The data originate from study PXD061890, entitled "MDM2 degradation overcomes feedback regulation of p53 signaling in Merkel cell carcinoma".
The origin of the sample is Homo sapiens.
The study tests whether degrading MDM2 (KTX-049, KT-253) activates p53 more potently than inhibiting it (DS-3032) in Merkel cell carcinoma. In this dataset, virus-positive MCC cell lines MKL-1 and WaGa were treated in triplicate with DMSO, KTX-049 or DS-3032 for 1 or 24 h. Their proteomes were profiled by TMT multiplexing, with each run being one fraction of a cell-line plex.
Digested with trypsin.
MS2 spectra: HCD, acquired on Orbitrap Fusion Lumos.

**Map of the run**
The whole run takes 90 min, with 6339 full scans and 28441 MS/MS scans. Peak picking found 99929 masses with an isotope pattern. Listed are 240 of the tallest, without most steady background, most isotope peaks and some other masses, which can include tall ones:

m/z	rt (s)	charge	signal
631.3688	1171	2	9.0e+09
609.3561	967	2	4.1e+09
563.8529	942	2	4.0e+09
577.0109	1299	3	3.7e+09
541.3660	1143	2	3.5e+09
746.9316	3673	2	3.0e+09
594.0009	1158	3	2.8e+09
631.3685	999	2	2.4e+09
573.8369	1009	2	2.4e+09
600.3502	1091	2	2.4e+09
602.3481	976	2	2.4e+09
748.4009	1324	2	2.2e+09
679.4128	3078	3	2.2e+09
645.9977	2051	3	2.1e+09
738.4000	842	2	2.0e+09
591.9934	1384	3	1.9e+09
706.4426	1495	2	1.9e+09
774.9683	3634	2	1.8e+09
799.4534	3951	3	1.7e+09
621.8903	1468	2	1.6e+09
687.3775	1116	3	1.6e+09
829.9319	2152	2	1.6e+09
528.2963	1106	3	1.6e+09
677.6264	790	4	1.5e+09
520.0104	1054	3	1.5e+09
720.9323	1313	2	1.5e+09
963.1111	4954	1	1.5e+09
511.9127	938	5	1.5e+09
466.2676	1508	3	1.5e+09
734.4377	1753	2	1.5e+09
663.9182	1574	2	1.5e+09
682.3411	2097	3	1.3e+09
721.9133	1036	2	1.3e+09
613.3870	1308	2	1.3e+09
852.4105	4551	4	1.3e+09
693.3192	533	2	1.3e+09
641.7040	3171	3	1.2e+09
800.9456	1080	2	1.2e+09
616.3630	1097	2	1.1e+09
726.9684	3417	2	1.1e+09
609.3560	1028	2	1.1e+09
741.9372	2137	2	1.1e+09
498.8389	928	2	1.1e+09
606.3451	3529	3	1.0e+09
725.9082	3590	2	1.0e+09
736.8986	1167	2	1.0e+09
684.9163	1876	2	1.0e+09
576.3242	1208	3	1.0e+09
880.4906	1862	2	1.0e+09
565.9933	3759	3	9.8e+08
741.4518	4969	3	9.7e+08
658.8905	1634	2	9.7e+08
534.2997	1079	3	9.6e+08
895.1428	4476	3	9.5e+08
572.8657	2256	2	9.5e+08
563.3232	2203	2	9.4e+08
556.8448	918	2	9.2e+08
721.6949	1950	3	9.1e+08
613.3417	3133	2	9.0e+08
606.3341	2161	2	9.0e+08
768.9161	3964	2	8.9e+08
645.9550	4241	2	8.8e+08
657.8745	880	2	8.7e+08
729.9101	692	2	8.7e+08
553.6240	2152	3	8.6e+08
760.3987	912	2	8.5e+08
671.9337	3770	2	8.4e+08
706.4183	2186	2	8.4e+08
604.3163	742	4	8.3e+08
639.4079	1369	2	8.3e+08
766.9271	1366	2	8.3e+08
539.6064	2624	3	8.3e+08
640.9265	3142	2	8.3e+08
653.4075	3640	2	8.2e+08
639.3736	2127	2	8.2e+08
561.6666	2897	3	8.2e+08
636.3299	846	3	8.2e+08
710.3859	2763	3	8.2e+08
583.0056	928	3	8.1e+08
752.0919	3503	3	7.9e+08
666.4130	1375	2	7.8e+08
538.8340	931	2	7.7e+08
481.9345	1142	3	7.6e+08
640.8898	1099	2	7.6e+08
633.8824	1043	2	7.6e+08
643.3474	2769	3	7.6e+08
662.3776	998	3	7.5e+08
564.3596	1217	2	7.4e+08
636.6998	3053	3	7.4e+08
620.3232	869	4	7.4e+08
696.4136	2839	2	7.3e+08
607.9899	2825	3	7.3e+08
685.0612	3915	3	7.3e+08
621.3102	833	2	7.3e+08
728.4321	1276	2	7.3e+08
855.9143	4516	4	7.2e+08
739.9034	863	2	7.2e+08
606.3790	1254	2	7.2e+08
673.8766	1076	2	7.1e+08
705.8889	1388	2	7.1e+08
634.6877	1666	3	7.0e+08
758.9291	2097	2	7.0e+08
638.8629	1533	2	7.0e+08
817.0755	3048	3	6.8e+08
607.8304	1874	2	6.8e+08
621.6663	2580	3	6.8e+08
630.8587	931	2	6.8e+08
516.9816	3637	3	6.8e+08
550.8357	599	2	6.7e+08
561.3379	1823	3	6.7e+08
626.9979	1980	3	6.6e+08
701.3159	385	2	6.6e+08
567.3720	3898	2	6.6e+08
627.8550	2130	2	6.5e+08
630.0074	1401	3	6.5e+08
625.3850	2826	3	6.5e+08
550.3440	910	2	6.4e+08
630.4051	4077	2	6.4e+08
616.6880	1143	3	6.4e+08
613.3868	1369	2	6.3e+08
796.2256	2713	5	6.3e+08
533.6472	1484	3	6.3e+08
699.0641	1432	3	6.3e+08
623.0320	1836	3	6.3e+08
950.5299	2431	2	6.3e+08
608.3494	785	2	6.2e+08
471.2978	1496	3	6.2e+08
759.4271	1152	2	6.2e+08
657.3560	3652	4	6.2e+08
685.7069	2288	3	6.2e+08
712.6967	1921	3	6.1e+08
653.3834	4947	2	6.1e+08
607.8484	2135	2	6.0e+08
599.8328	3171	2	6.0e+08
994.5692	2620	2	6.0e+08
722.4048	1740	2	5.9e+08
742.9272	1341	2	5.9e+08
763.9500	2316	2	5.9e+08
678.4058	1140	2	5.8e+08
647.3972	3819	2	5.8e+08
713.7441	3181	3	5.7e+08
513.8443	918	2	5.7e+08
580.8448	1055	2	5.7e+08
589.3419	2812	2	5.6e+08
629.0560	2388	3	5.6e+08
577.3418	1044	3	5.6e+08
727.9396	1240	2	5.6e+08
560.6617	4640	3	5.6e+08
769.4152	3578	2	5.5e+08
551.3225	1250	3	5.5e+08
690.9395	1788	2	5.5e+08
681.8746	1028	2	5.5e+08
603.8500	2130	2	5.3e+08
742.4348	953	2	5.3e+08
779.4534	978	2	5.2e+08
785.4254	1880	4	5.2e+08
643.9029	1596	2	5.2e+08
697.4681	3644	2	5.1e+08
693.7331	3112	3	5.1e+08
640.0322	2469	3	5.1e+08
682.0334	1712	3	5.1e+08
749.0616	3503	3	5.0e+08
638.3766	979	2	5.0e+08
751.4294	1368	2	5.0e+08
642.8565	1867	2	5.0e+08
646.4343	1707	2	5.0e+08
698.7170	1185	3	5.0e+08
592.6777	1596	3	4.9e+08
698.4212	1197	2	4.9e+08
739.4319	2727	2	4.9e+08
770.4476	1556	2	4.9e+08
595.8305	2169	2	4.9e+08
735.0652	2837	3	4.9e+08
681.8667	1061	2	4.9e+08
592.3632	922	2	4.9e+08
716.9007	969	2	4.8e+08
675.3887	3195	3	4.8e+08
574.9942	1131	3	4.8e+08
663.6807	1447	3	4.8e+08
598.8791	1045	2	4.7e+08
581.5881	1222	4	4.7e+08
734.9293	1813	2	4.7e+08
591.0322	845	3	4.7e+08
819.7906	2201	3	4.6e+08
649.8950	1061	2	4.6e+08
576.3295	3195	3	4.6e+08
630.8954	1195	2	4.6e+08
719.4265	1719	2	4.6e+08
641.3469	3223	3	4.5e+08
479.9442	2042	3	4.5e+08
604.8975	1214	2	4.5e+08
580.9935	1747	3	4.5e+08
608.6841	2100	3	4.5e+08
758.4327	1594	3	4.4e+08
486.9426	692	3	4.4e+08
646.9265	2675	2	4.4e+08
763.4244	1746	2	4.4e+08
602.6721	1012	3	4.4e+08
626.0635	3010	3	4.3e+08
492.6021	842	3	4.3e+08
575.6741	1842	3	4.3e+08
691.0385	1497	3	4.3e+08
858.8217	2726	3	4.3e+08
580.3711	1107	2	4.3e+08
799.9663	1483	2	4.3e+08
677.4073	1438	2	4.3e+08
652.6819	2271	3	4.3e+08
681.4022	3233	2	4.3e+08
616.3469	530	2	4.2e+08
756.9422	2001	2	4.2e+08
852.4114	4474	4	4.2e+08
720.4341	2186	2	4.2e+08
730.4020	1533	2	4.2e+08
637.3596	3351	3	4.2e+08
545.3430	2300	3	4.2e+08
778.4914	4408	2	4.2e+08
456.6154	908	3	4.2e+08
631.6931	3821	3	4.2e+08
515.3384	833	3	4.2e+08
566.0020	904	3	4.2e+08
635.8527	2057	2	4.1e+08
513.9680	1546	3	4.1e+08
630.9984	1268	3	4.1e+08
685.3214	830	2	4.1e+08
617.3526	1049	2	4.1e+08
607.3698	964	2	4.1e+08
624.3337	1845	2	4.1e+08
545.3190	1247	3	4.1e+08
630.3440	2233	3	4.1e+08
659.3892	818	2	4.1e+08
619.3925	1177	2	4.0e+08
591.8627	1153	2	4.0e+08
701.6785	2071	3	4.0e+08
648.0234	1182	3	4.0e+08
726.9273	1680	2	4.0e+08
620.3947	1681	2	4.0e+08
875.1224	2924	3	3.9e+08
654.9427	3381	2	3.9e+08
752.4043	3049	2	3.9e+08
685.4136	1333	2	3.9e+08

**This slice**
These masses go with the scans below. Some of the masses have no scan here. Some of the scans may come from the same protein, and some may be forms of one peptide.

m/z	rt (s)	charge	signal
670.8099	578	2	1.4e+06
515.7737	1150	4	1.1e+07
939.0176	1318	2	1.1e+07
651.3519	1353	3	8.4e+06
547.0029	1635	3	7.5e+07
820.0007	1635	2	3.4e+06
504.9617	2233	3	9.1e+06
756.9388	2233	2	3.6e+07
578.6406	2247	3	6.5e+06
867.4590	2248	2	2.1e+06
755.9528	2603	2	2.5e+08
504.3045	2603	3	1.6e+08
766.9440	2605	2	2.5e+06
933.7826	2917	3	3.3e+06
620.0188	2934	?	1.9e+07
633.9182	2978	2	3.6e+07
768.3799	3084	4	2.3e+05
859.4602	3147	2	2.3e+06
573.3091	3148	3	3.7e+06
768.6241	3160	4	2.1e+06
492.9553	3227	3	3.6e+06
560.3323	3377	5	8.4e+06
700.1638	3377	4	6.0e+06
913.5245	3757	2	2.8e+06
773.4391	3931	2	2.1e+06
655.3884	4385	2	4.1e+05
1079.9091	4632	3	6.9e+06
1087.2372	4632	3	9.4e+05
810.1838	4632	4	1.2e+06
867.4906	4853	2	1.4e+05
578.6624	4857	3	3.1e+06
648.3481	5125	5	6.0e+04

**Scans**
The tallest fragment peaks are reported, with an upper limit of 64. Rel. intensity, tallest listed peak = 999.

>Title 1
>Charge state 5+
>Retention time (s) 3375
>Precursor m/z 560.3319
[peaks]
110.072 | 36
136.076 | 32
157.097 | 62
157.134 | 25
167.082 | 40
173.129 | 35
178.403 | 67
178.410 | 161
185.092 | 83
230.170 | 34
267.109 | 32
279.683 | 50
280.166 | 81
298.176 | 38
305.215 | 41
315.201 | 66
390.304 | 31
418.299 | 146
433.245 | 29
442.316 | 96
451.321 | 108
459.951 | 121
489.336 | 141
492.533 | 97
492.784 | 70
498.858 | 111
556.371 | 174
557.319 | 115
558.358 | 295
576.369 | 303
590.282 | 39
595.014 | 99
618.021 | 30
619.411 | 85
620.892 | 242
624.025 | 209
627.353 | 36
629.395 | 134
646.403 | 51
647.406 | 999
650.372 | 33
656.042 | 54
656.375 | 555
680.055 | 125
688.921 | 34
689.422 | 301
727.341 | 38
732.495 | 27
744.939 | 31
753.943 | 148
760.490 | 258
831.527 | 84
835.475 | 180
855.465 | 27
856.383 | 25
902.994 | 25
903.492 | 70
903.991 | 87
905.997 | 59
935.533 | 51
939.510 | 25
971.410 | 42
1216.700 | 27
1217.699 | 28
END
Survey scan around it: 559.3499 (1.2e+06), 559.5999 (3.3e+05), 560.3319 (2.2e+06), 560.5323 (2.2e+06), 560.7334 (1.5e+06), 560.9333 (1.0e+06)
Assigned peaks: 451.321 [y1 +K[TMTpro]], 442.316 [y2++ +K[TMTpro]], 498.858 [y3++ +I], 556.371 [y4++ +D], 620.892 [y5++ +E], 689.422 [y6++ +H], 459.951 [y6+++], 753.943 [y7++ +E], 835.475 [y8++ +Y], 557.319 [y8+++], 595.014 [y9+++ +I], 935.533 [y10++ +S], 624.025 [y10+++], 656.375 [y11+++ +P], 680.055 [y12+++ +A], 418.299 [b1 +[TMTpro]-L], 489.336 [b2 +A], 576.369 [b3 +S], 647.406 [b4 +A], 760.490 [b5 +L], 831.527 [b6 +A], 744.939 [y7-H2O++], 558.358 [b3-H2O], 629.395 [b4-H2O], 390.304 [a1], 619.411 [a4], 732.495 [a5], 157.097 [internal PS-CO], 167.082 [internal PS-H2O], 185.092 [internal PS], 267.109 [internal EH], 280.166 [internal PSI-H2O], 298.176 [internal PSI], 590.282 [internal PSIYE], 727.341 [internal PSIYEH], 110.072 [imm(H)], 136.076 [imm(Y)], 305.215 [tag ion]
Proposed peptide: [TMTpro]-LASALAPSIYEHEDIK[TMTpro]K[TMTpro] - 0.99
Source protein: DNA replication licensing factor MCM4 (MCM4, P33991)

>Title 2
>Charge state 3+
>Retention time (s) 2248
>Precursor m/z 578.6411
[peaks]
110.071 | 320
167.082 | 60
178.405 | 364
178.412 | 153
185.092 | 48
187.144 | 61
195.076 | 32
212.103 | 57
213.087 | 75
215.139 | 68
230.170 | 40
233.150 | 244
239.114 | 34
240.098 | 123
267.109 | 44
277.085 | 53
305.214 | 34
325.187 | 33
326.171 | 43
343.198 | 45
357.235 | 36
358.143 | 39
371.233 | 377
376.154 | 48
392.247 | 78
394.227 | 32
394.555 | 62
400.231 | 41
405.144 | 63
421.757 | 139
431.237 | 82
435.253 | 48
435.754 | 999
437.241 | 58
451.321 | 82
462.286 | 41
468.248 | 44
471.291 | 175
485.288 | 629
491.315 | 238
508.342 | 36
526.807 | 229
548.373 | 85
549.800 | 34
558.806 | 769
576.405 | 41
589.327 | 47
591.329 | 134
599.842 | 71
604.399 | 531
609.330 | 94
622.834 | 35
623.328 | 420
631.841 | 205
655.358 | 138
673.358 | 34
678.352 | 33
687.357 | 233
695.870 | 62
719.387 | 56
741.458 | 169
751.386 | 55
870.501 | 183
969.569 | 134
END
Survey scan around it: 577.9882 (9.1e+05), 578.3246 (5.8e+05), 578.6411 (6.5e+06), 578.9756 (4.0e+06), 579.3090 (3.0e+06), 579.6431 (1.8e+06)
Assigned peaks: 233.150 [y2 +TL], 392.247 [b1 +[TMTpro]-S], 491.315 [b2 +V], 604.399 [b3 +L], 741.458 [b4 +H], 371.233 [b4++], 870.501 [b5 +E], 435.754 [b5++], 969.569 [b6 +V], 485.288 [b6++], 558.806 [b7++ +M[Oxidation]], 623.328 [b8++ +E], 687.357 [b9++ +Q], 751.386 [b10++ +Q], 215.139 [y2-H2O], 343.198 [y3-H2O], 549.800 [b7-H2O++], 678.352 [b9-H2O++], 576.405 [a3], 239.114 [internal HE-CO], 267.109 [internal HE], 277.085 [internal M[Oxidation]E], 358.143 [internal EVM[Oxidation]-H2O], 376.154 [internal EVM[Oxidation]], 405.144 [internal M[Oxidation]EQ], 110.071 [imm(H)], 305.214 [tag ion]
Proposed peptide: [TMTpro]-SVLHEVM[Oxidation]EQQTL - 0.99
Source protein: DNA replication licensing factor MCM4 (MCM4, P33991)

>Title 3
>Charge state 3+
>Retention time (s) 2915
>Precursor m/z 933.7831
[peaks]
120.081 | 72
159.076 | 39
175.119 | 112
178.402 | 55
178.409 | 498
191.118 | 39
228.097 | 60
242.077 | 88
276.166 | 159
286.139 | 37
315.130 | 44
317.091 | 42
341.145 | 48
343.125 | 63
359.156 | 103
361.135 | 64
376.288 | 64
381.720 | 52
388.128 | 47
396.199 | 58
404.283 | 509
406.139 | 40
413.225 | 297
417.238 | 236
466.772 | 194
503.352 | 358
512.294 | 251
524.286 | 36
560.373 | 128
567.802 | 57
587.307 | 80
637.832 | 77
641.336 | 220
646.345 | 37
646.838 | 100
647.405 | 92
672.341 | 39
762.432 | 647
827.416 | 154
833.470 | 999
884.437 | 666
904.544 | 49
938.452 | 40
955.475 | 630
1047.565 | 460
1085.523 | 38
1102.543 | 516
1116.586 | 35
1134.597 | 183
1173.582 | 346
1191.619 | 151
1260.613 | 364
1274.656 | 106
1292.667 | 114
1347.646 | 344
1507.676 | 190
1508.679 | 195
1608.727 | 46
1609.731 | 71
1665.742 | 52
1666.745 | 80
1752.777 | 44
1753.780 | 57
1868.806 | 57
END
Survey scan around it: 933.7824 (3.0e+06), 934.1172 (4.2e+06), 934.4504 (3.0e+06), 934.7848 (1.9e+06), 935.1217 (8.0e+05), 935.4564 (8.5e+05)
Assigned peaks: 175.119 [y1 +R], 276.166 [y2 +T], 413.225 [y3 +H], 512.294 [y4 +V], 641.336 [y5 +E], 827.416 [y6 +W], 884.437 [y7 +G], 955.475 [y8 +A], 1102.543 [y9 +F], 1173.582 [y10 +A], 1260.613 [y11 +S], 1347.646 [y12 +S], 1507.676 [y13 +C[Carbamidomethyl]], 1608.727 [y14 +T], 1665.742 [y15 +G], 1752.777 [y16 +S], 404.283 [b1 +[TMTpro]-V], 503.352 [b2 +V], 560.373 [b3 +G], 647.405 [b4 +S], 762.432 [b5 +D], 833.470 [b6 +A], 1047.565 [b8 +VD], 1134.597 [b9 +S], 1191.619 [b10 +G], 1292.667 [b11 +T], 396.199 [y3-NH3], 938.452 [y8-NH3], 1085.523 [y9-NH3], 1116.586 [b9-H2O], 1274.656 [b11-H2O], 376.288 [a1], 159.076 [internal GT], 286.139 [internal DAV], 359.156 [internal VGSD], 361.135 [internal DSGT], 406.139 [internal SGTC[Carbamidomethyl]], 120.081 [imm(F)], 1508.679 [y13 isotope], 1609.731 [y14 isotope], 1666.745 [y15 isotope], 1753.780 [y16 isotope]
Proposed peptide: [TMTpro]-VVGSDAVDSGTC[Carbamidomethyl]SSAFAGWEVHTR - 0.99
Source protein: Zinc finger CCCH-type with G patch domain-containing protein (ZGPAT, Q8N5A5)

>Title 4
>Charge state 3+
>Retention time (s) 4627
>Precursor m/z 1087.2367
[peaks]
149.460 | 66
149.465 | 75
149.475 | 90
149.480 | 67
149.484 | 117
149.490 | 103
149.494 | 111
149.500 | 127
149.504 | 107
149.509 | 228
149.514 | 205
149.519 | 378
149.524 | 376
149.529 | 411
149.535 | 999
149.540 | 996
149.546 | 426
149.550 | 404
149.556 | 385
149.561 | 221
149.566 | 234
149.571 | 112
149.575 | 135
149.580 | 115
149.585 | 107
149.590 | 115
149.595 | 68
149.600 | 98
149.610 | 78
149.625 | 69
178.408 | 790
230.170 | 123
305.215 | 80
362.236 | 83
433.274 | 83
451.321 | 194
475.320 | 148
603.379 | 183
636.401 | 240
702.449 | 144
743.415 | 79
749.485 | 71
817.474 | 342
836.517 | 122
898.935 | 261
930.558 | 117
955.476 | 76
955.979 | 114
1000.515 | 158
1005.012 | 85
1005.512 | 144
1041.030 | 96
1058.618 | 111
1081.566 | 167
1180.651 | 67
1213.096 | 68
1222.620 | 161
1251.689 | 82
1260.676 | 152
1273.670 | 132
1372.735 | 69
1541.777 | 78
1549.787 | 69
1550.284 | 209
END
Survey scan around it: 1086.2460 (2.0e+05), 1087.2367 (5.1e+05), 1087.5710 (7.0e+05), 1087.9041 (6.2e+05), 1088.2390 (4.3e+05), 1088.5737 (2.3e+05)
Assigned peaks: nothing assigned
Proposed peptide: unassigned

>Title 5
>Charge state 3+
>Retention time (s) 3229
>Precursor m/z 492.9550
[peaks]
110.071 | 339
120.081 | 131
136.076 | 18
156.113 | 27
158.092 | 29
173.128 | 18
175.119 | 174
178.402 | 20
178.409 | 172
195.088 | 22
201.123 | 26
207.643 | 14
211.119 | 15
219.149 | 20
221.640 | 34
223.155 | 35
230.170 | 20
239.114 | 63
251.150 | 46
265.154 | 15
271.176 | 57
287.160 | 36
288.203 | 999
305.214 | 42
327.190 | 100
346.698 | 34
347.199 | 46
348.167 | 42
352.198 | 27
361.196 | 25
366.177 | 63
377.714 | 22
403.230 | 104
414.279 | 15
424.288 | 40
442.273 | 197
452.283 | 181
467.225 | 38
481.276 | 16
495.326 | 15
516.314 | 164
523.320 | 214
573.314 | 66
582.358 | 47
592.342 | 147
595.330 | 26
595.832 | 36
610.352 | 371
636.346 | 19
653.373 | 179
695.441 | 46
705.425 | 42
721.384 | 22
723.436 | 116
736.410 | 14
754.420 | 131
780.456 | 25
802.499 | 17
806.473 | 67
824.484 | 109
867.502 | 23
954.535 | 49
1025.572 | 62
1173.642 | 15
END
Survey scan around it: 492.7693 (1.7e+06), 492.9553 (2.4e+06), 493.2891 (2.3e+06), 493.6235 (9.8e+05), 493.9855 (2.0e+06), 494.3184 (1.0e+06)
Assigned peaks: 175.119 [y1 +R], 288.203 [y2 +I], 403.230 [y3 +D], 516.314 [y4 +L], 653.373 [y5 +H], 327.190 [y5++], 754.420 [y6 +T], 377.714 [y6++], 867.502 [y7 +L], 954.535 [y8 +S], 1025.572 [y9 +A], 452.283 [b1 +[TMTpro]-F], 523.320 [b2 +A], 610.352 [b3 +S], 723.436 [b4 +L], 824.484 [b5 +T], 481.276 [b6++ +H], 595.330 [b8++ +LD], 158.092 [y1-NH3], 271.176 [y2-NH3], 636.346 [y5-NH3], 736.410 [y6-H2O], 592.342 [b3-H2O], 705.425 [b4-H2O], 806.473 [b5-H2O], 424.288 [a1], 495.326 [a2], 582.358 [a3], 695.441 [a4], 173.128 [internal SL-CO], 201.123 [internal SL], 211.119 [internal TH-CO], 223.155 [internal HL-CO], 239.114 [internal TH], 251.150 [internal HL], 352.198 [internal LTH], 366.177 [internal HLD], 467.225 [internal THLD], 110.071 [imm(H)], 120.081 [imm(F)], 305.214 [tag ion], 595.832 [b8++ isotope]
Proposed peptide: [TMTpro]-FASLTHLDIR - 0.99
Source protein: SLIT and NTRK-like protein 4 (SLITRK4, Q8IW52)

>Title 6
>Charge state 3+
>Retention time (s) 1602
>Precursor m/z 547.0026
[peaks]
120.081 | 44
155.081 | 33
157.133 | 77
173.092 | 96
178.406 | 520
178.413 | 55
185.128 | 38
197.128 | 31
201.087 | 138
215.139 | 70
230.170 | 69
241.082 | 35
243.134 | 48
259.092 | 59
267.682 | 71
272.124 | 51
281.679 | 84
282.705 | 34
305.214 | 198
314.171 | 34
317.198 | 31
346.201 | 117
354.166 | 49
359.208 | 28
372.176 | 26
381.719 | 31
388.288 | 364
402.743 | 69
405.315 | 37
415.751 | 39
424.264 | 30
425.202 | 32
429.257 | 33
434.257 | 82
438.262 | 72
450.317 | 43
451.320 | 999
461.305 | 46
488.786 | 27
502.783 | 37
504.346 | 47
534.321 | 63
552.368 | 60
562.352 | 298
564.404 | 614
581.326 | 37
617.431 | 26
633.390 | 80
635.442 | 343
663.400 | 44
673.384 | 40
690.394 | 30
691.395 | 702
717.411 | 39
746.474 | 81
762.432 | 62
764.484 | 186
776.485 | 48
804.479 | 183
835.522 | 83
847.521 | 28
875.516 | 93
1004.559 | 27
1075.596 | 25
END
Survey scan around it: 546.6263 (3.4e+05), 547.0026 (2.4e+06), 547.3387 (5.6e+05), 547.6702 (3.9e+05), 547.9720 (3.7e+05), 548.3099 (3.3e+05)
Assigned peaks: 451.320 [y1 +K[TMTpro]], 564.404 [y2 +L], 282.705 [y2++], 635.442 [y3 +A], 764.484 [y4 +E], 835.522 [y5 +A], 562.352 [b2 +K[TMTpro]E], 281.679 [b2++], 691.395 [b3 +E], 346.201 [b3++], 804.479 [b4 +L], 402.743 [b4++], 875.516 [b5 +A], 438.262 [b5++], 1004.559 [b6 +E], 502.783 [b6++], 1075.596 [b7 +A], 617.431 [y3-H2O], 746.474 [y4-H2O], 673.384 [b3-H2O], 429.257 [b5-H2O++], 405.315 [a1], 663.400 [a3], 776.485 [a4], 847.521 [a5], 157.133 [internal LA-CO], 173.092 [internal AE-CO], 185.128 [internal LA], 201.087 [internal AE], 215.139 [internal EL-CO], 241.082 [internal EE-H2O], 243.134 [internal EL], 259.092 [internal EE], 272.124 [internal AEA], 314.171 [internal ELA], 354.166 [internal EEL-H2O], 372.176 [internal EEL], 305.214 [tag ion]
Proposed peptide: K[TMTpro]EELAEALK[TMTpro] - 0.90 / [TMTpro]-KEELAEALK[TMTpro] - 0.05
The peaks do not settle the modification site.
Source protein: DNA replication licensing factor MCM4 (MCM4, P33991)

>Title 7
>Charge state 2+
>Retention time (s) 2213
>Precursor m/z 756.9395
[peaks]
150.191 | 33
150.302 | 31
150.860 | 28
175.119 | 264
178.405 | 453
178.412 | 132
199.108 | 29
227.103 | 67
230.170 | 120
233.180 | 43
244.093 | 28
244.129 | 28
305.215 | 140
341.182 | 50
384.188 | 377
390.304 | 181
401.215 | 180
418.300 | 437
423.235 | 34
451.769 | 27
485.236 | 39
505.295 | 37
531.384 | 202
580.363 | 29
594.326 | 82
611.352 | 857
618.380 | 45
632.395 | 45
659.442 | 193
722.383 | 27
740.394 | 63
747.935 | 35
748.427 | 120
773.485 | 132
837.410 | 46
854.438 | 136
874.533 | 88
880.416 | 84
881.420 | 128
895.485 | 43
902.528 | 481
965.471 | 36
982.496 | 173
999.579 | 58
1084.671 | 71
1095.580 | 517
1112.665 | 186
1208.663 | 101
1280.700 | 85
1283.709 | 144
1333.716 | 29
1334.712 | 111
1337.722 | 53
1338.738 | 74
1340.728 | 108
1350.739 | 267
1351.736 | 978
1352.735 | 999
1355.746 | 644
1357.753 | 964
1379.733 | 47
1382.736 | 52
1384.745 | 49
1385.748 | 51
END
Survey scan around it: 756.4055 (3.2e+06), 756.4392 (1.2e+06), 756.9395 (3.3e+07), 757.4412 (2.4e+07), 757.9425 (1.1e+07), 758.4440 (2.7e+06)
Assigned peaks: 175.119 [y1 +R], 401.215 [y3 +PE], 611.352 [y5 +PL], 740.394 [y6 +E], 854.438 [y7 +N], 982.496 [y8 +Q], 1095.580 [y9 +L], 418.300 [b1 +[TMTpro]-I], 531.384 [b2 +L], 659.442 [b3 +Q], 773.485 [b4 +N], 902.528 [b5 +E], 999.579 [b6 +P], 1112.665 [b7 +L], 384.188 [y3-NH3], 594.326 [y5-NH3], 722.383 [y6-H2O], 837.410 [y7-NH3], 965.471 [y8-NH3], 390.304 [a1], 874.533 [a5], 1084.671 [a7], 747.935 [parent-H2O++], 748.427 [parent-NH3++], 199.108 [internal EP-CO], 227.103 [internal EP], 244.093 [internal NE], 485.236 [internal LQNE], 305.215 [tag ion]
Proposed peptide: [TMTpro]-ILQNEPLPER - 0.99
Source protein: Double-stranded RNA-binding protein Staufen homolog 1 (STAU1, O95793)

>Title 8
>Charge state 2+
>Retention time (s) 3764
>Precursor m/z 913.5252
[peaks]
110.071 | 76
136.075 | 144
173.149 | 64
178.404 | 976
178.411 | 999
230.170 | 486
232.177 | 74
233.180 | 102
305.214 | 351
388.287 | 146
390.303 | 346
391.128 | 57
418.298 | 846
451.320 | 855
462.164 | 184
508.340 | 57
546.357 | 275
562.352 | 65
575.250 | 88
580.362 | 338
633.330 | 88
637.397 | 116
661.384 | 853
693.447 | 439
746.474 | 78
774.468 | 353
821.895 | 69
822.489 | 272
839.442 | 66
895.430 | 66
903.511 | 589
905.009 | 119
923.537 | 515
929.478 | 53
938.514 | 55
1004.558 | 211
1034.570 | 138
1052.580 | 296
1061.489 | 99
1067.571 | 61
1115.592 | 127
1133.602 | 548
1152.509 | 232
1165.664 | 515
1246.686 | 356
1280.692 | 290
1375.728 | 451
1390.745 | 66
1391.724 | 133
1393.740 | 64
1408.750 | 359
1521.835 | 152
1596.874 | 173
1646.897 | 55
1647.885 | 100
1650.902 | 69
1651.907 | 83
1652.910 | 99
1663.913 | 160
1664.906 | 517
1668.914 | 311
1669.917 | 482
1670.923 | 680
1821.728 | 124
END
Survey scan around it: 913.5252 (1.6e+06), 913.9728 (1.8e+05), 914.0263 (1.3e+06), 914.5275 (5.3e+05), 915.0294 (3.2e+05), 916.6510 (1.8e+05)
Assigned peaks: 451.320 [y1 +K[TMTpro]], 580.362 [y2 +E], 693.447 [y3 +L], 822.489 [y4 +E], 923.537 [y5 +T], 1052.580 [y6 +E], 1165.664 [y7 +L], 1280.692 [y8 +D], 1408.750 [y9 +Q], 418.298 [b1 +[TMTpro]-I], 546.357 [b2 +Q], 661.384 [b3 +D], 774.468 [b4 +L], 903.511 [b5 +E], 1004.558 [b6 +T], 1133.602 [b7 +E], 1246.686 [b8 +L], 1375.728 [b9 +E], 562.352 [y2-H2O], 1034.570 [y6-H2O], 1390.745 [y9-H2O], 1391.724 [y9-NH3], 1115.592 [b7-H2O], 390.303 [a1], 746.474 [a4], 905.009 [parent-NH3++], 305.214 [tag ion]
Proposed peptide: [TMTpro]-IQDLETELEK[TMTpro] - 0.99
Source protein: Hyaluronan mediated motility receptor (HMMR, O75330)

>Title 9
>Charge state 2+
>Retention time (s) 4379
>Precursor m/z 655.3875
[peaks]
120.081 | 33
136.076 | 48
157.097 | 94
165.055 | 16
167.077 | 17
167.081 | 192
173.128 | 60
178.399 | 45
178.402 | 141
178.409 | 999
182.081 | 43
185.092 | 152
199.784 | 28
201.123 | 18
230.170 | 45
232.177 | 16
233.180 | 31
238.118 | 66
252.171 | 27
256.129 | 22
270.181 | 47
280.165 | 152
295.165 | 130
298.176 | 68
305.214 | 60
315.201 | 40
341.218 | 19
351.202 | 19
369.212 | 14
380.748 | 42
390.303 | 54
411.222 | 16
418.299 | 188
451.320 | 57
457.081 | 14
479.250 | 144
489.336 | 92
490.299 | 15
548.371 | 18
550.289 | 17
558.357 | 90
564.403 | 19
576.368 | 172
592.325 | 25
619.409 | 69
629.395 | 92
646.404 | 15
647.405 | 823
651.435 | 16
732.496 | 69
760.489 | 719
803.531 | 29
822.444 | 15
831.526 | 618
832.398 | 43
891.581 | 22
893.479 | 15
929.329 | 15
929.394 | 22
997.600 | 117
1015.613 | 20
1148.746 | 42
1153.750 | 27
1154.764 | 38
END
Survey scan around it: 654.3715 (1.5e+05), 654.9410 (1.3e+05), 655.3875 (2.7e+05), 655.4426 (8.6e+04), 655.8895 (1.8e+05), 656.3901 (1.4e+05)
Against scan 1, this peptide measures about 1487.86 Da lighter. Shared peaks include scan 1's b1, b2, b3, b4, b5 and b6.
Assigned peaks: 182.081 [y1 +Y], 295.165 [y2 +I], 479.250 [y4 +PS], 550.289 [y5 +A], 418.299 [b1 +[TMTpro]-L], 489.336 [b2 +A], 576.368 [b3 +S], 647.405 [b4 +A], 760.489 [b5 +L], 831.526 [b6 +A], 1015.613 [b8 +PS], 558.357 [b3-H2O], 629.395 [b4-H2O], 997.600 [b8-H2O], 390.303 [a1], 548.371 [a3], 619.409 [a4], 732.496 [a5], 803.531 [a6], 157.097 [internal PS-CO], 167.081 [internal PS-H2O], 173.128 [internal SI-CO], 185.092 [internal PS], 201.123 [internal SI], 238.118 [internal APS-H2O], 256.129 [internal APS], 280.165 [internal PSI-H2O], 298.176 [internal PSI], 369.212 [internal LAPS], 136.076 [imm(Y)], 305.214 [tag ion]
Proposed peptide: [TMTpro]-LASALAPSIY - 0.99
Source protein: DNA replication licensing factor MCM4 (MCM4, P33991)

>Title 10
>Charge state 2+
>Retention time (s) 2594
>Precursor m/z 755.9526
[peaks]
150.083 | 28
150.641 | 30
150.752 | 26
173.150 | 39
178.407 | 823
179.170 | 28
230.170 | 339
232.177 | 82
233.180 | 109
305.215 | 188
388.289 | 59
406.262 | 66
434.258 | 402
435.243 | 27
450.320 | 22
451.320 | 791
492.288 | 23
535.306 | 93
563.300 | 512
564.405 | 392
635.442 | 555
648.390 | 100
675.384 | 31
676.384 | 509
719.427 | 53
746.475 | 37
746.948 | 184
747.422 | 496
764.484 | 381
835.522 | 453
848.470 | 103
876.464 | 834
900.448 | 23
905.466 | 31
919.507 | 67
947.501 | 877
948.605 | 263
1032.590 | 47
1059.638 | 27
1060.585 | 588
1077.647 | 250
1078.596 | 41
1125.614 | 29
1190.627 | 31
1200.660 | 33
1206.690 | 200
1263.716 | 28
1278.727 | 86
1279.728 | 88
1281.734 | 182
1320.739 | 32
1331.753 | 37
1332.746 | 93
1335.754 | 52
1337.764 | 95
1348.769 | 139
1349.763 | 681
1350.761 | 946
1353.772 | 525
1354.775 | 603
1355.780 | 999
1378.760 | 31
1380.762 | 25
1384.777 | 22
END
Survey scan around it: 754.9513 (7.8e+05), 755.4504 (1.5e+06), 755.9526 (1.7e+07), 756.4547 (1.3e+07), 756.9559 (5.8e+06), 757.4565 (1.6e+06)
Against scan 6, the neutral mass is about 128.10 Da lighter. Recurring here: scan 6's y1, y2, y3, y4 and y5. Shifted by that mass: that scan's b2 to 434.258 (b1 here), b3 to 563.300 (b2 here), b4 to 676.384 (b3 here), b5 to 747.422 (b4 here), b6 to 876.464 (b5 here).
Assigned peaks: 451.320 [y1 +K[TMTpro]], 564.405 [y2 +L], 635.442 [y3 +A], 764.484 [y4 +E], 835.522 [y5 +A], 948.605 [y6 +L], 1077.647 [y7 +E], 434.258 [b1 +[TMTpro]-E], 563.300 [b2 +E], 676.384 [b3 +L], 747.422 [b4 +A], 876.464 [b5 +E], 947.501 [b6 +A], 1060.585 [b7 +L], 746.475 [y4-H2O], 1059.638 [y7-H2O], 406.262 [a1], 535.306 [a2], 648.390 [a3], 719.427 [a4], 848.470 [a5], 919.507 [a6], 1032.590 [a7], 746.948 [parent-H2O++], 305.215 [tag ion]
Proposed peptide: [TMTpro]-EELAEALK[TMTpro] - 0.99
Source protein: DNA replication licensing factor MCM4 (MCM4, P33991)

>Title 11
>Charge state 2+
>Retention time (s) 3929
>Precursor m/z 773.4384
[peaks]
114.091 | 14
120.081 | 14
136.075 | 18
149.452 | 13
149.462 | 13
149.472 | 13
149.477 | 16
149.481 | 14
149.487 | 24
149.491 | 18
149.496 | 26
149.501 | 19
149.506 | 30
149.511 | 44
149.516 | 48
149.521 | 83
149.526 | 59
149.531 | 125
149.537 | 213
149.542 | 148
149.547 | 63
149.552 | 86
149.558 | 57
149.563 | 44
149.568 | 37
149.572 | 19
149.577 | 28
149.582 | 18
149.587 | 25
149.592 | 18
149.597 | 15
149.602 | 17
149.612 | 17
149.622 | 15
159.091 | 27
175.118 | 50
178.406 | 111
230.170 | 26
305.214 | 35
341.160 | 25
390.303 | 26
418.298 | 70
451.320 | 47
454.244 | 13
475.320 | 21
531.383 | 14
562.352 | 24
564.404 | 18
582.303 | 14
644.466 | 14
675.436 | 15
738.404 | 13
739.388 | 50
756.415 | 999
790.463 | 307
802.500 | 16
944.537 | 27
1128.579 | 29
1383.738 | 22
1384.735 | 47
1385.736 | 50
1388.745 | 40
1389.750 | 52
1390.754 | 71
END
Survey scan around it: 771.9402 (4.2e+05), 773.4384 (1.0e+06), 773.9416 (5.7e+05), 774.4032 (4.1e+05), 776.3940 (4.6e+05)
Assigned peaks: 175.118 [y1 +R], 756.415 [y6], 1128.579 [y10], 418.298 [b1 +[TMTpro]-L], 475.320 [b2 +G], 562.352 [b3 +S], 675.436 [b4 +L], 790.463 [b5 +D], 944.537 [b7 +PG], 739.388 [y6-NH3], 390.303 [a1], 341.160 [internal PGW], 454.244 [internal PGWL], 582.303 [internal PGWLQ], 159.091 [imm(W)], 305.214 [tag ion]
Proposed peptide: [TMTpro]-LGSLDPGWLQR - 0.99
Source protein: ATP-dependent DNA helicase Q4 (RECQL4, O94761)

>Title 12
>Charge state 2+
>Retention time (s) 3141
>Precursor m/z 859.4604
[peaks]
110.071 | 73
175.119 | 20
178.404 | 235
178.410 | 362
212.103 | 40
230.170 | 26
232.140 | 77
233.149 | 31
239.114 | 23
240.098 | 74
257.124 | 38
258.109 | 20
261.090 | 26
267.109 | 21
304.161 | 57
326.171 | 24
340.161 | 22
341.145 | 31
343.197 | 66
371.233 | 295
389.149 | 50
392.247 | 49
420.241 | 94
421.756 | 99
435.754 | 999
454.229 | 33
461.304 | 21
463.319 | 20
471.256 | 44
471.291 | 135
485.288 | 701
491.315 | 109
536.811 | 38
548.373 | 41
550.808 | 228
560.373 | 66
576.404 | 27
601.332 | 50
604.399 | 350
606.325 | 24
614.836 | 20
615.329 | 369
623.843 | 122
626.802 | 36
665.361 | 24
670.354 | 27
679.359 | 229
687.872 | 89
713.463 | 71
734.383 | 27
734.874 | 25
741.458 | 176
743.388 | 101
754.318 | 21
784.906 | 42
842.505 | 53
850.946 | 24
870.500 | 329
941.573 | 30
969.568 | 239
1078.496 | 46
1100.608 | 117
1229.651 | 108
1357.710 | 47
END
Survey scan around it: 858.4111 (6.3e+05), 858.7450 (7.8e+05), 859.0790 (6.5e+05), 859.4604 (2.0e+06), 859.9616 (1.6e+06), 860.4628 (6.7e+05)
Compared with scan 2, this peptide measures about 16.00 Da lighter. The peaks in common include that scan's b1, b2, b3, b4, b5, b6, b6++ and y2. Shifted by that mass, divided by the ion's charge: that scan's b7++ to 550.808, b8++ to 615.329, b9++ to 679.359, b10++ to 743.388.
Assigned peaks: 233.149 [y2 +TL], 392.247 [b1 +[TMTpro]-S], 491.315 [b2 +V], 604.399 [b3 +L], 741.458 [b4 +H], 870.500 [b5 +E], 969.568 [b6 +V], 485.288 [b6++], 1100.608 [b7 +M], 550.808 [b7++], 1229.651 [b8 +E], 615.329 [b8++], 1357.710 [b9 +Q], 679.359 [b9++], 743.388 [b10++ +Q], 343.197 [y3-H2O], 471.256 [y4-H2O], 606.325 [b8-H2O++], 670.354 [b9-H2O++], 734.383 [b10-H2O++], 734.874 [b10-NH3++], 784.906 [b11-H2O++], 463.319 [a2], 576.404 [a3], 713.463 [a4], 842.505 [a5], 941.573 [a6], 850.946 [parent-NH3++], 239.114 [internal HE-CO], 240.098 [internal EQ-H2O], 257.124 [internal QQ], 258.109 [internal EQ], 261.090 [internal ME], 267.109 [internal HE], 389.149 [internal MEQ], 110.071 [imm(H)]
Proposed peptide: [TMTpro]-SVLHEVMEQQTL - 0.99
Source protein: DNA replication licensing factor MCM4 (MCM4, P33991)

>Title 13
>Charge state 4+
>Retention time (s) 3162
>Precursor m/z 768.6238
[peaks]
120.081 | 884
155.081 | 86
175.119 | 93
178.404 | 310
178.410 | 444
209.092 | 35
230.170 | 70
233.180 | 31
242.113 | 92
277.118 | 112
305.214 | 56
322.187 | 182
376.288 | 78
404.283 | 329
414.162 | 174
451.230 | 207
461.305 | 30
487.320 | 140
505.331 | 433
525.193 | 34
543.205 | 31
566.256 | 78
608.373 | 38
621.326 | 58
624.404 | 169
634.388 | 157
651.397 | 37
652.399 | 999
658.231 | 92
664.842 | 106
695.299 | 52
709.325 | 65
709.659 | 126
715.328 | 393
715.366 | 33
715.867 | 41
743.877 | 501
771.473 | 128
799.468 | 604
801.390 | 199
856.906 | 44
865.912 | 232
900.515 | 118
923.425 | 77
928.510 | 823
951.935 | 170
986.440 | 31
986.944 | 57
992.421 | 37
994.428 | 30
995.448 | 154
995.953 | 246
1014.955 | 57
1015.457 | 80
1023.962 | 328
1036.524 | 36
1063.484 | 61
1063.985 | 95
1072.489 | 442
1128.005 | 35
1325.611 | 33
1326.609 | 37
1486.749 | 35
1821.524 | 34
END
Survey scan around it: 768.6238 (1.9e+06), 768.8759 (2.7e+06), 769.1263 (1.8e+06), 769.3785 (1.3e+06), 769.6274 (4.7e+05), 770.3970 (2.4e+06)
Assigned peaks: 175.119 [y1 +R], 322.187 [y2 +F], 451.230 [y3 +E], 566.256 [y4 +D], 695.299 [y5 +E], 621.326 [y7++ +NK[TMTpro]], 664.842 [y8++ +S], 715.366 [y9++ +T], 1486.749 [y10 +G], 743.877 [y10++], 801.390 [y11++ +N[Deamidated]], 865.912 [y12++ +E], 923.425 [y13++ +D], 951.935 [y14++ +G], 995.448 [y15++ +S], 1023.962 [y16++ +G], 1072.489 [y17++ +P], 715.328 [y17+++], 404.283 [b1 +[TMTpro]-V], 505.331 [b2 +T], 652.399 [b3 +F], 799.468 [b4 +F], 928.510 [b5 +E], 856.906 [y12-H2O++], 986.440 [y15-H2O++], 986.944 [y15-NH3++], 1014.955 [y16-H2O++], 1015.457 [y16-NH3++], 1063.484 [y17-H2O++], 1063.985 [y17-NH3++], 1128.005 [y18-H2O++], 487.320 [b2-H2O], 634.388 [b3-H2O], 376.288 [a1], 624.404 [a3], 771.473 [a4], 900.515 [a5], 155.081 [internal PG], 242.113 [internal PGS], 277.118 [internal FE], 414.162 [internal PGSGD], 543.205 [internal PGSGDE], 120.081 [imm(F)], 305.214 [tag ion], 715.867 [y9++ isotope], 995.953 [y15++ isotope]
Proposed peptide: [TMTpro]-VTFFEPGSGDEN[Deamidated]GTSNK[TMTpro]EDEFR - 0.99
Source protein: Double-stranded RNA-binding protein Staufen homolog 1 (STAU1, O95793)

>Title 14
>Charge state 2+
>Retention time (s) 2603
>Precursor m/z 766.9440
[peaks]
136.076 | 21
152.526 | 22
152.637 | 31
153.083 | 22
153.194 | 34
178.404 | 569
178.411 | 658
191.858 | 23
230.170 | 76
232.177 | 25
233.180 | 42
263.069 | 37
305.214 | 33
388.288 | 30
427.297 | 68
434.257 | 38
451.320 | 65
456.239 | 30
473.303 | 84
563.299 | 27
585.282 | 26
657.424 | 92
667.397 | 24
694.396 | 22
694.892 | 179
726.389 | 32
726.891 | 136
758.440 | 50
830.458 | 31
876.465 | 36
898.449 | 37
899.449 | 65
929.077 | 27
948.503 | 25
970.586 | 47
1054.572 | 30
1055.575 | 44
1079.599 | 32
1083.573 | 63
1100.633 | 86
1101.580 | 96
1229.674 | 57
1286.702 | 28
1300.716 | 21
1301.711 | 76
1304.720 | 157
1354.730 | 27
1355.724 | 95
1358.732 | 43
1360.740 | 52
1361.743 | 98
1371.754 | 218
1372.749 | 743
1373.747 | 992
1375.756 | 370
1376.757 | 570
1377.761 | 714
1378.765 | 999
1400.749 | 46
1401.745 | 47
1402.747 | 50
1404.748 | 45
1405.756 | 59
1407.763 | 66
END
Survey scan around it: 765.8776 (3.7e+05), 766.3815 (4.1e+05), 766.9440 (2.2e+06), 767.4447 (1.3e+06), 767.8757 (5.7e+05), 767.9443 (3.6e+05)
Assigned peaks: nothing assigned
Proposed peptide: no peptide assigned

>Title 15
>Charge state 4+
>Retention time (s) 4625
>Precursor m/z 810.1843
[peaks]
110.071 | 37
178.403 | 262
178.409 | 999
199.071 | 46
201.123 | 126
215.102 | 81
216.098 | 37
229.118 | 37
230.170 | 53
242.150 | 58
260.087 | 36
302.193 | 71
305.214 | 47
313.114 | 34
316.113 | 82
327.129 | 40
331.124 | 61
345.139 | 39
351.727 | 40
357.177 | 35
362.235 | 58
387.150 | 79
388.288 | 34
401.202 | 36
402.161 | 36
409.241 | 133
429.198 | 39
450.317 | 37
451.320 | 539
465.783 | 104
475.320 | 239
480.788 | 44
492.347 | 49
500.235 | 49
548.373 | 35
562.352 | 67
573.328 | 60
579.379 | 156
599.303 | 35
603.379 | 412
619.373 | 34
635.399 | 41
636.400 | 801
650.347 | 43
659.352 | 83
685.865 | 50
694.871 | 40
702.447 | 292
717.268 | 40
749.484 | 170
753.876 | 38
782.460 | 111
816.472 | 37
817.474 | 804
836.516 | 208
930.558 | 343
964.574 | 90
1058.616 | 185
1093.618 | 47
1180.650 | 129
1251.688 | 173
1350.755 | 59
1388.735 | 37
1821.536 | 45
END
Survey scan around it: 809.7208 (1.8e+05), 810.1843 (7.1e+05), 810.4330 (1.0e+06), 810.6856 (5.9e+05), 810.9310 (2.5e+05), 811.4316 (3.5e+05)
Assigned peaks: 451.320 [y1 +K[TMTpro]], 579.379 [y2 +Q], 636.400 [y3 +G], 749.484 [y4 +L], 836.516 [y5 +S], 964.574 [y6 +Q], 1093.618 [y7 +E], 1180.650 [y8 +S], 1251.688 [y9 +A], 1350.755 [y10 +V], 362.235 [b1 +[TMTpro]-G], 475.320 [b2 +L], 603.379 [b3 +Q], 702.447 [b4 +V], 817.474 [b5 +D], 930.558 [b6 +L], 1058.616 [b7 +Q], 1388.735 [b11], 562.352 [y2-NH3], 619.373 [y3-NH3], 201.123 [internal SL], 215.102 [internal VD], 216.098 [internal QS], 229.118 [internal DL], 242.150 [internal LQ], 260.087 [internal SDG], 313.114 [internal QSD-H2O], 316.113 [internal AED], 327.129 [internal SEQ-H2O], 331.124 [internal QSD], 345.139 [internal SEQ], 357.177 [internal DLQ], 387.150 [internal AAED], 429.198 [internal AEDI], 305.214 [tag ion]
Proposed peptide: [TMTpro]-GLQVDLQSDGAAAEDIVASEQSLGQK[TMTpro] - 0.99
Source protein: DNA replication licensing factor MCM4 (MCM4, P33991)

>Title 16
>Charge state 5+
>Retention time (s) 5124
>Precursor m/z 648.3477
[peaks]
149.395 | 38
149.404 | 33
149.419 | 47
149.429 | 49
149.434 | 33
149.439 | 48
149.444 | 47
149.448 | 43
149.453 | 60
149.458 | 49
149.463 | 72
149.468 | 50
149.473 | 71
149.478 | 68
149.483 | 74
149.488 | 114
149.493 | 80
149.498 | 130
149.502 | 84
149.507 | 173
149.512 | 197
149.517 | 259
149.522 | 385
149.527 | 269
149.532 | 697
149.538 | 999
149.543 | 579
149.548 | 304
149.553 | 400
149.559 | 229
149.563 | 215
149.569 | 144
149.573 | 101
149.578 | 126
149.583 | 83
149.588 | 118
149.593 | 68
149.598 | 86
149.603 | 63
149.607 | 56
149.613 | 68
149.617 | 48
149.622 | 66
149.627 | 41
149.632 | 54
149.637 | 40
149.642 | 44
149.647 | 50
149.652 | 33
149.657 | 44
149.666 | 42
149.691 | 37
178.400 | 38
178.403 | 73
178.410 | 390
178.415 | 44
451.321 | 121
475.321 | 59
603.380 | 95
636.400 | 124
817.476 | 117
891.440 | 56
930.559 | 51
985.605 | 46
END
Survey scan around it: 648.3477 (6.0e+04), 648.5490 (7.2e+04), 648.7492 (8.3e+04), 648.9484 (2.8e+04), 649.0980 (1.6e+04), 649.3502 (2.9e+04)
The same neutral mass as scan 15, at another charge, but 8 min later. Shared peaks include scan 15's b2, b3, b5, b6, y1 and y3.
Assigned peaks: 451.321 [y1 +K[TMTpro]], 636.400 [y3 +GQ], 475.321 [b2 +[TMTpro]-GL], 603.380 [b3 +Q], 817.476 [b5 +VD], 930.559 [b6 +L]
Proposed peptide: [TMTpro]-GLQVDLQSDGAAAEDIVASEQSLGQK[TMTpro] - 0.60 / anything else - 0.40
Source protein: DNA replication licensing factor MCM4 (MCM4, P33991), if the peptide is right

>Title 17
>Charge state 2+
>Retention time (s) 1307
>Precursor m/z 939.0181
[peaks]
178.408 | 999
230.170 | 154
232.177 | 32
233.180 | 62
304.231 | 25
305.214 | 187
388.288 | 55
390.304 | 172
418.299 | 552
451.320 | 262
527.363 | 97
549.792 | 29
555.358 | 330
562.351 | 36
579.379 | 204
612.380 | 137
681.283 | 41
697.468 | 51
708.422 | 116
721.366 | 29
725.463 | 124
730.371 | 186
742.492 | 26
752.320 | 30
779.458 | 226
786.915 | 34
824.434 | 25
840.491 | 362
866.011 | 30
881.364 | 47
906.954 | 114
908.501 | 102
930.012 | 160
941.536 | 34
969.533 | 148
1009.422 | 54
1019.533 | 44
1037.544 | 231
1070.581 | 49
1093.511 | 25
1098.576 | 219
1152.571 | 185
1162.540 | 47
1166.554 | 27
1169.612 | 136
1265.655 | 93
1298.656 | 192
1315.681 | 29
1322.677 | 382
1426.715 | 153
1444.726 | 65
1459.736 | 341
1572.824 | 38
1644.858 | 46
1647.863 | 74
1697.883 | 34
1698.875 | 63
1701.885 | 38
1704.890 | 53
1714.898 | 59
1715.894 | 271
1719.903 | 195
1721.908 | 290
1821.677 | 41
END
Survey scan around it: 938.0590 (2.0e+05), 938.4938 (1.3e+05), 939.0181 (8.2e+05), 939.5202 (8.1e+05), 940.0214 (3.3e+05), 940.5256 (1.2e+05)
Assigned peaks: 451.320 [y1 +K[TMTpro]], 579.379 [y2 +Q], 708.422 [y3 +E], 779.458 [y4 +A], 908.501 [y5 +E], 1037.544 [y6 +E], 1152.571 [y7 +D], 1265.655 [y8 +L], 1322.677 [y9 +G], 1459.736 [y10 +H], 730.371 [y10++], 418.299 [b1 +[TMTpro]-L], 555.358 [b2 +H], 612.380 [b3 +G], 725.463 [b4 +L], 840.491 [b5 +D], 969.533 [b6 +E], 1098.576 [b7 +E], 549.792 [b7++], 1169.612 [b8 +A], 1298.656 [b9 +E], 1426.715 [b10 +Q], 562.351 [y2-NH3], 1019.533 [y6-H2O], 721.366 [y10-H2O++], 390.304 [a1], 527.363 [a2], 697.468 [a4], 941.536 [a6], 1070.581 [a7], 930.012 [parent-H2O++], 305.214 [tag ion]
Proposed peptide: [TMTpro]-LHGLDEEAEQK[TMTpro] - 0.99
Source protein: DNA replication licensing factor MCM4 (MCM4, P33991)

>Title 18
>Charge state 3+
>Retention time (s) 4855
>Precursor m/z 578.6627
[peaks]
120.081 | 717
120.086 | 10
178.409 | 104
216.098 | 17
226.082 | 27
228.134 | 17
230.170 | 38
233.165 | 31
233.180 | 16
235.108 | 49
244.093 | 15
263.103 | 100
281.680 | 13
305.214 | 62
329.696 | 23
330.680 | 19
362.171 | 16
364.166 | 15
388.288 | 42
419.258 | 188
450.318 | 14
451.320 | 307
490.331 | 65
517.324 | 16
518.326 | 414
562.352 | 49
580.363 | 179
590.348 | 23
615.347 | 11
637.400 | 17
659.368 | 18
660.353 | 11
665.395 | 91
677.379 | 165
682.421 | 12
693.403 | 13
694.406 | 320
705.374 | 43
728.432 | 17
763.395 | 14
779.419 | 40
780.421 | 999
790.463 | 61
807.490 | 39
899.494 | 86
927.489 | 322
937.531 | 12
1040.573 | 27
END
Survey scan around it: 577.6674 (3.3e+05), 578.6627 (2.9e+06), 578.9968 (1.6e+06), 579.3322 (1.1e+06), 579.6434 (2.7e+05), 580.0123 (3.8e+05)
Assigned peaks: 451.320 [y1 +K[TMTpro]], 580.363 [y2 +E], 694.406 [y3 +N], 807.490 [y4 +L], 419.258 [b1 +[TMTpro]-N], 518.326 [b2 +V], 665.395 [b3 +F], 780.421 [b4 +D], 927.489 [b5 +F], 1040.573 [b6 +L], 562.352 [y2-H2O], 281.680 [y2-H2O++], 677.379 [y3-NH3], 790.463 [y4-NH3], 937.531 [y5-NH3], 763.395 [b4-NH3], 490.331 [a2], 637.400 [a3], 899.494 [a5], 216.098 [internal NE-CO], 226.082 [internal NE-H2O], 228.134 [internal LN], 235.108 [internal FD-CO], 244.093 [internal NE], 263.103 [internal FD], 362.171 [internal VFD], 120.081 [imm(F)], 305.214 [tag ion]
Proposed peptide: [TMTpro]-NVFDFLNEK[TMTpro] - 0.99
Source protein: Zinc finger CCCH-type with G patch domain-containing protein (ZGPAT, Q8N5A5)

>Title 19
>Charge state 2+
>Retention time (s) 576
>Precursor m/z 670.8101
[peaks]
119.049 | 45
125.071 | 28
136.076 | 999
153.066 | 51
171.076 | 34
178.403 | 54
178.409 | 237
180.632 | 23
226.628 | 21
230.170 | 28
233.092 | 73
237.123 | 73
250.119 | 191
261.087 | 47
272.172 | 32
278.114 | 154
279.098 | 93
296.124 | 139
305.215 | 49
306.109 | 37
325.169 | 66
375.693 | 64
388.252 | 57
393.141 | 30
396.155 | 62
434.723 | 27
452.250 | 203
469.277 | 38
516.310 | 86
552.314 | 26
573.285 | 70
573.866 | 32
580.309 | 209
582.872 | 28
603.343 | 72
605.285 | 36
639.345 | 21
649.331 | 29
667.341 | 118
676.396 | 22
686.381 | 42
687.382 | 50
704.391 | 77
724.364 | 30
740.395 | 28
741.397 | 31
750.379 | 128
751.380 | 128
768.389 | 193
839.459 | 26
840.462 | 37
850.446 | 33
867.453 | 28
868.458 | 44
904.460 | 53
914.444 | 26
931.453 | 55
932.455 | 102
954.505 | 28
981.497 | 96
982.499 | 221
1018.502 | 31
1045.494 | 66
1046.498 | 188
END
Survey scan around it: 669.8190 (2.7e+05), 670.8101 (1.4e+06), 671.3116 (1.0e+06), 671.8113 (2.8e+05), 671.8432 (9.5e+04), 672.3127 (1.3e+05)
Assigned peaks: 296.124 [y2 +YN], 452.250 [b1 +[TMTpro]-M[Oxidation]], 580.309 [b2 +Q], 667.341 [b3 +S], 768.389 [b4 +T], 931.453 [b5 +Y], 1045.494 [b6 +N], 278.114 [y2-H2O], 279.098 [y2-NH3], 393.141 [y3-NH3], 516.310 [b2-CH4SO], 603.343 [b3-CH4SO], 649.331 [b3-H2O], 704.391 [b4-CH4SO], 750.379 [b4-H2O], 867.453 [b5-CH4SO], 981.497 [b6-CH4SO], 552.314 [a2], 639.345 [a3], 740.395 [a4], 136.076 [imm(Y)], 305.215 [tag ion]
Proposed peptide: [TMTpro]-M[Oxidation]QSTYNYN - 0.99
Source protein: Double-stranded RNA-binding protein Staufen homolog 1 (STAU1, O95793)

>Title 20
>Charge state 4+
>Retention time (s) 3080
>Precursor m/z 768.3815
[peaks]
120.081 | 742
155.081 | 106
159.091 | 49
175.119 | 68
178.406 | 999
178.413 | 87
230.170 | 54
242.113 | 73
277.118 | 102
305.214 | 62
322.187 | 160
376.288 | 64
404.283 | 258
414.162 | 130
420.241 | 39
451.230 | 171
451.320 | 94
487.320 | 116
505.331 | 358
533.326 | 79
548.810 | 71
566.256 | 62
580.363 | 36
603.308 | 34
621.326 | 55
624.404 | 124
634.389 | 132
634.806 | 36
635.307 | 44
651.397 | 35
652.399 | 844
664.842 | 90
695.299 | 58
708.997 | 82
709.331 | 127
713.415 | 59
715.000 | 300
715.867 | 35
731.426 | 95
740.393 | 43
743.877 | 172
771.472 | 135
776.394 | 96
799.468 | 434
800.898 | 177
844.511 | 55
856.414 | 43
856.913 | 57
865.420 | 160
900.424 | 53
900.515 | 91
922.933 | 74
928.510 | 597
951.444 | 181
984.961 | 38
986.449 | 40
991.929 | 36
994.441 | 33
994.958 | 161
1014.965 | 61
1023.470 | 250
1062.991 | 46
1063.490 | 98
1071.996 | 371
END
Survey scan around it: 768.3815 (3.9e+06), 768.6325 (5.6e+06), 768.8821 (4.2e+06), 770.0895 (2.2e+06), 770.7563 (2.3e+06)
Against scan 13, this peptide measures about 0.97 Da lighter. Shared peaks include that scan's y1, y2, y3, y4, y5, y7++, y8++ and y10++. Moved by the same mass, divided by the ion's charge: scan 13's y11++ to 800.898, y12++ to 865.420, y13++ to 922.933, y14++ to 951.444, y15++ to 994.958.
Assigned peaks: 175.119 [y1 +R], 322.187 [y2 +F], 451.230 [y3 +E], 566.256 [y4 +D], 695.299 [y5 +E], 621.326 [y7++ +NK[TMTpro]], 664.842 [y8++ +S], 743.877 [y10++ +GT], 800.898 [y11++ +N], 865.420 [y12++ +E], 922.933 [y13++ +D], 951.444 [y14++ +G], 994.958 [y15++ +S], 1023.470 [y16++ +G], 1071.996 [y17++ +P], 715.000 [y17+++], 404.283 [b1 +[TMTpro]-V], 505.331 [b2 +T], 652.399 [b3 +F], 799.468 [b4 +F], 928.510 [b5 +E], 856.414 [y12-H2O++], 856.913 [y12-NH3++], 986.449 [y15-NH3++], 1014.965 [y16-NH3++], 1062.991 [y17-H2O++], 1063.490 [y17-NH3++], 487.320 [b2-H2O], 634.389 [b3-H2O], 376.288 [a1], 624.404 [a3], 771.472 [a4], 900.515 [a5], 155.081 [internal PG], 242.113 [internal PGS], 277.118 [internal FE], 414.162 [internal PGSGD], 120.081 [imm(F)], 305.214 [tag ion]
Proposed peptide: [TMTpro]-VTFFEPGSGDENGTSNK[TMTpro]EDEFR - 0.99
Source protein: Double-stranded RNA-binding protein Staufen homolog 1 (STAU1, O95793)

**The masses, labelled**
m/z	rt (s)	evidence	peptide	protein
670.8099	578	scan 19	[TMTpro]-M[Oxidation]QSTYNYN	STAU1
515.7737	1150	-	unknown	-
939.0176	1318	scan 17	[TMTpro]-LHGLDEEAEQK[TMTpro]	MCM4
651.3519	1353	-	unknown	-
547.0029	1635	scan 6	K[TMTpro]EELAEALK[TMTpro] (site uncertain)	MCM4
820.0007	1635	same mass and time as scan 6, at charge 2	K[TMTpro]EELAEALK[TMTpro] (site uncertain)	MCM4
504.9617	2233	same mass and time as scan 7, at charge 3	[TMTpro]-ILQNEPLPER	STAU1
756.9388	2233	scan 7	[TMTpro]-ILQNEPLPER	STAU1
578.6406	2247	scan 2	[TMTpro]-SVLHEVM[Oxidation]EQQTL	MCM4
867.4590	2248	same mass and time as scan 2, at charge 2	[TMTpro]-SVLHEVM[Oxidation]EQQTL	MCM4
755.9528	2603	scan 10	[TMTpro]-EELAEALK[TMTpro]	MCM4
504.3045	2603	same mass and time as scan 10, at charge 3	[TMTpro]-EELAEALK[TMTpro]	MCM4
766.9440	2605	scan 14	unknown	-
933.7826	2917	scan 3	[TMTpro]-VVGSDAVDSGTC[Carbamidomethyl]SSAFAGWEVHTR	ZGPAT
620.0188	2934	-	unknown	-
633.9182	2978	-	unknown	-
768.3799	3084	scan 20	[TMTpro]-VTFFEPGSGDENGTSNK[TMTpro]EDEFR	STAU1
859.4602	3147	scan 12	[TMTpro]-SVLHEVMEQQTL	MCM4
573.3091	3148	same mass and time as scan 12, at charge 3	[TMTpro]-SVLHEVMEQQTL	MCM4
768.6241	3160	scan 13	[TMTpro]-VTFFEPGSGDEN[Deamidated]GTSNK[TMTpro]EDEFR	STAU1
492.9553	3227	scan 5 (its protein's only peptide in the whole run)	[TMTpro]-FASLTHLDIR	SLITRK4 (rests on one peptide)
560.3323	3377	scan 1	[TMTpro]-LASALAPSIYEHEDIK[TMTpro]K[TMTpro]	MCM4
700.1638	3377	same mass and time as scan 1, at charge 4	[TMTpro]-LASALAPSIYEHEDIK[TMTpro]K[TMTpro]	MCM4
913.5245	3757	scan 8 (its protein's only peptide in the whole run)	[TMTpro]-IQDLETELEK[TMTpro]	HMMR (rests on one peptide)
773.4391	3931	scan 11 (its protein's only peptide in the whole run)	[TMTpro]-LGSLDPGWLQR	RECQL4 (rests on one peptide)
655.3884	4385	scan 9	[TMTpro]-LASALAPSIY	MCM4
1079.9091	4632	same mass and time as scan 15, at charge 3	[TMTpro]-GLQVDLQSDGAAAEDIVASEQSLGQK[TMTpro]	MCM4
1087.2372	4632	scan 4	unknown	-
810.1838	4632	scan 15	[TMTpro]-GLQVDLQSDGAAAEDIVASEQSLGQK[TMTpro]	MCM4
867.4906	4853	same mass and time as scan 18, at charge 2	[TMTpro]-NVFDFLNEK[TMTpro]	ZGPAT
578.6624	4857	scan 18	[TMTpro]-NVFDFLNEK[TMTpro]	ZGPAT
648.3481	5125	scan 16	[TMTpro]-GLQVDLQSDGAAAEDIVASEQSLGQK[TMTpro] (uncertain)	MCM4, if the peptide is right

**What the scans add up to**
- Scans 1, 2, 6, 9, 10, 12, 15 and 17: 7 peptides of DNA replication licensing factor MCM4 (MCM4, P33991). These scans cover residues 124-149, 429-439, 462-478, 585-596 and 798-806 of its 863 residues. Scan 16 may belong here too.
- Scans 3 and 18: 2 peptides of Zinc finger CCCH-type with G patch domain-containing protein (ZGPAT, Q8N5A5). These scans cover residues 311-334 and 413-421 of its 531 residues.
- Scans 7, 13, 19 and 20: 3 peptides of Double-stranded RNA-binding protein Staufen homolog 1 (STAU1, O95793). These scans cover residues 99-106, 159-168 and 383-404 of its 577 residues.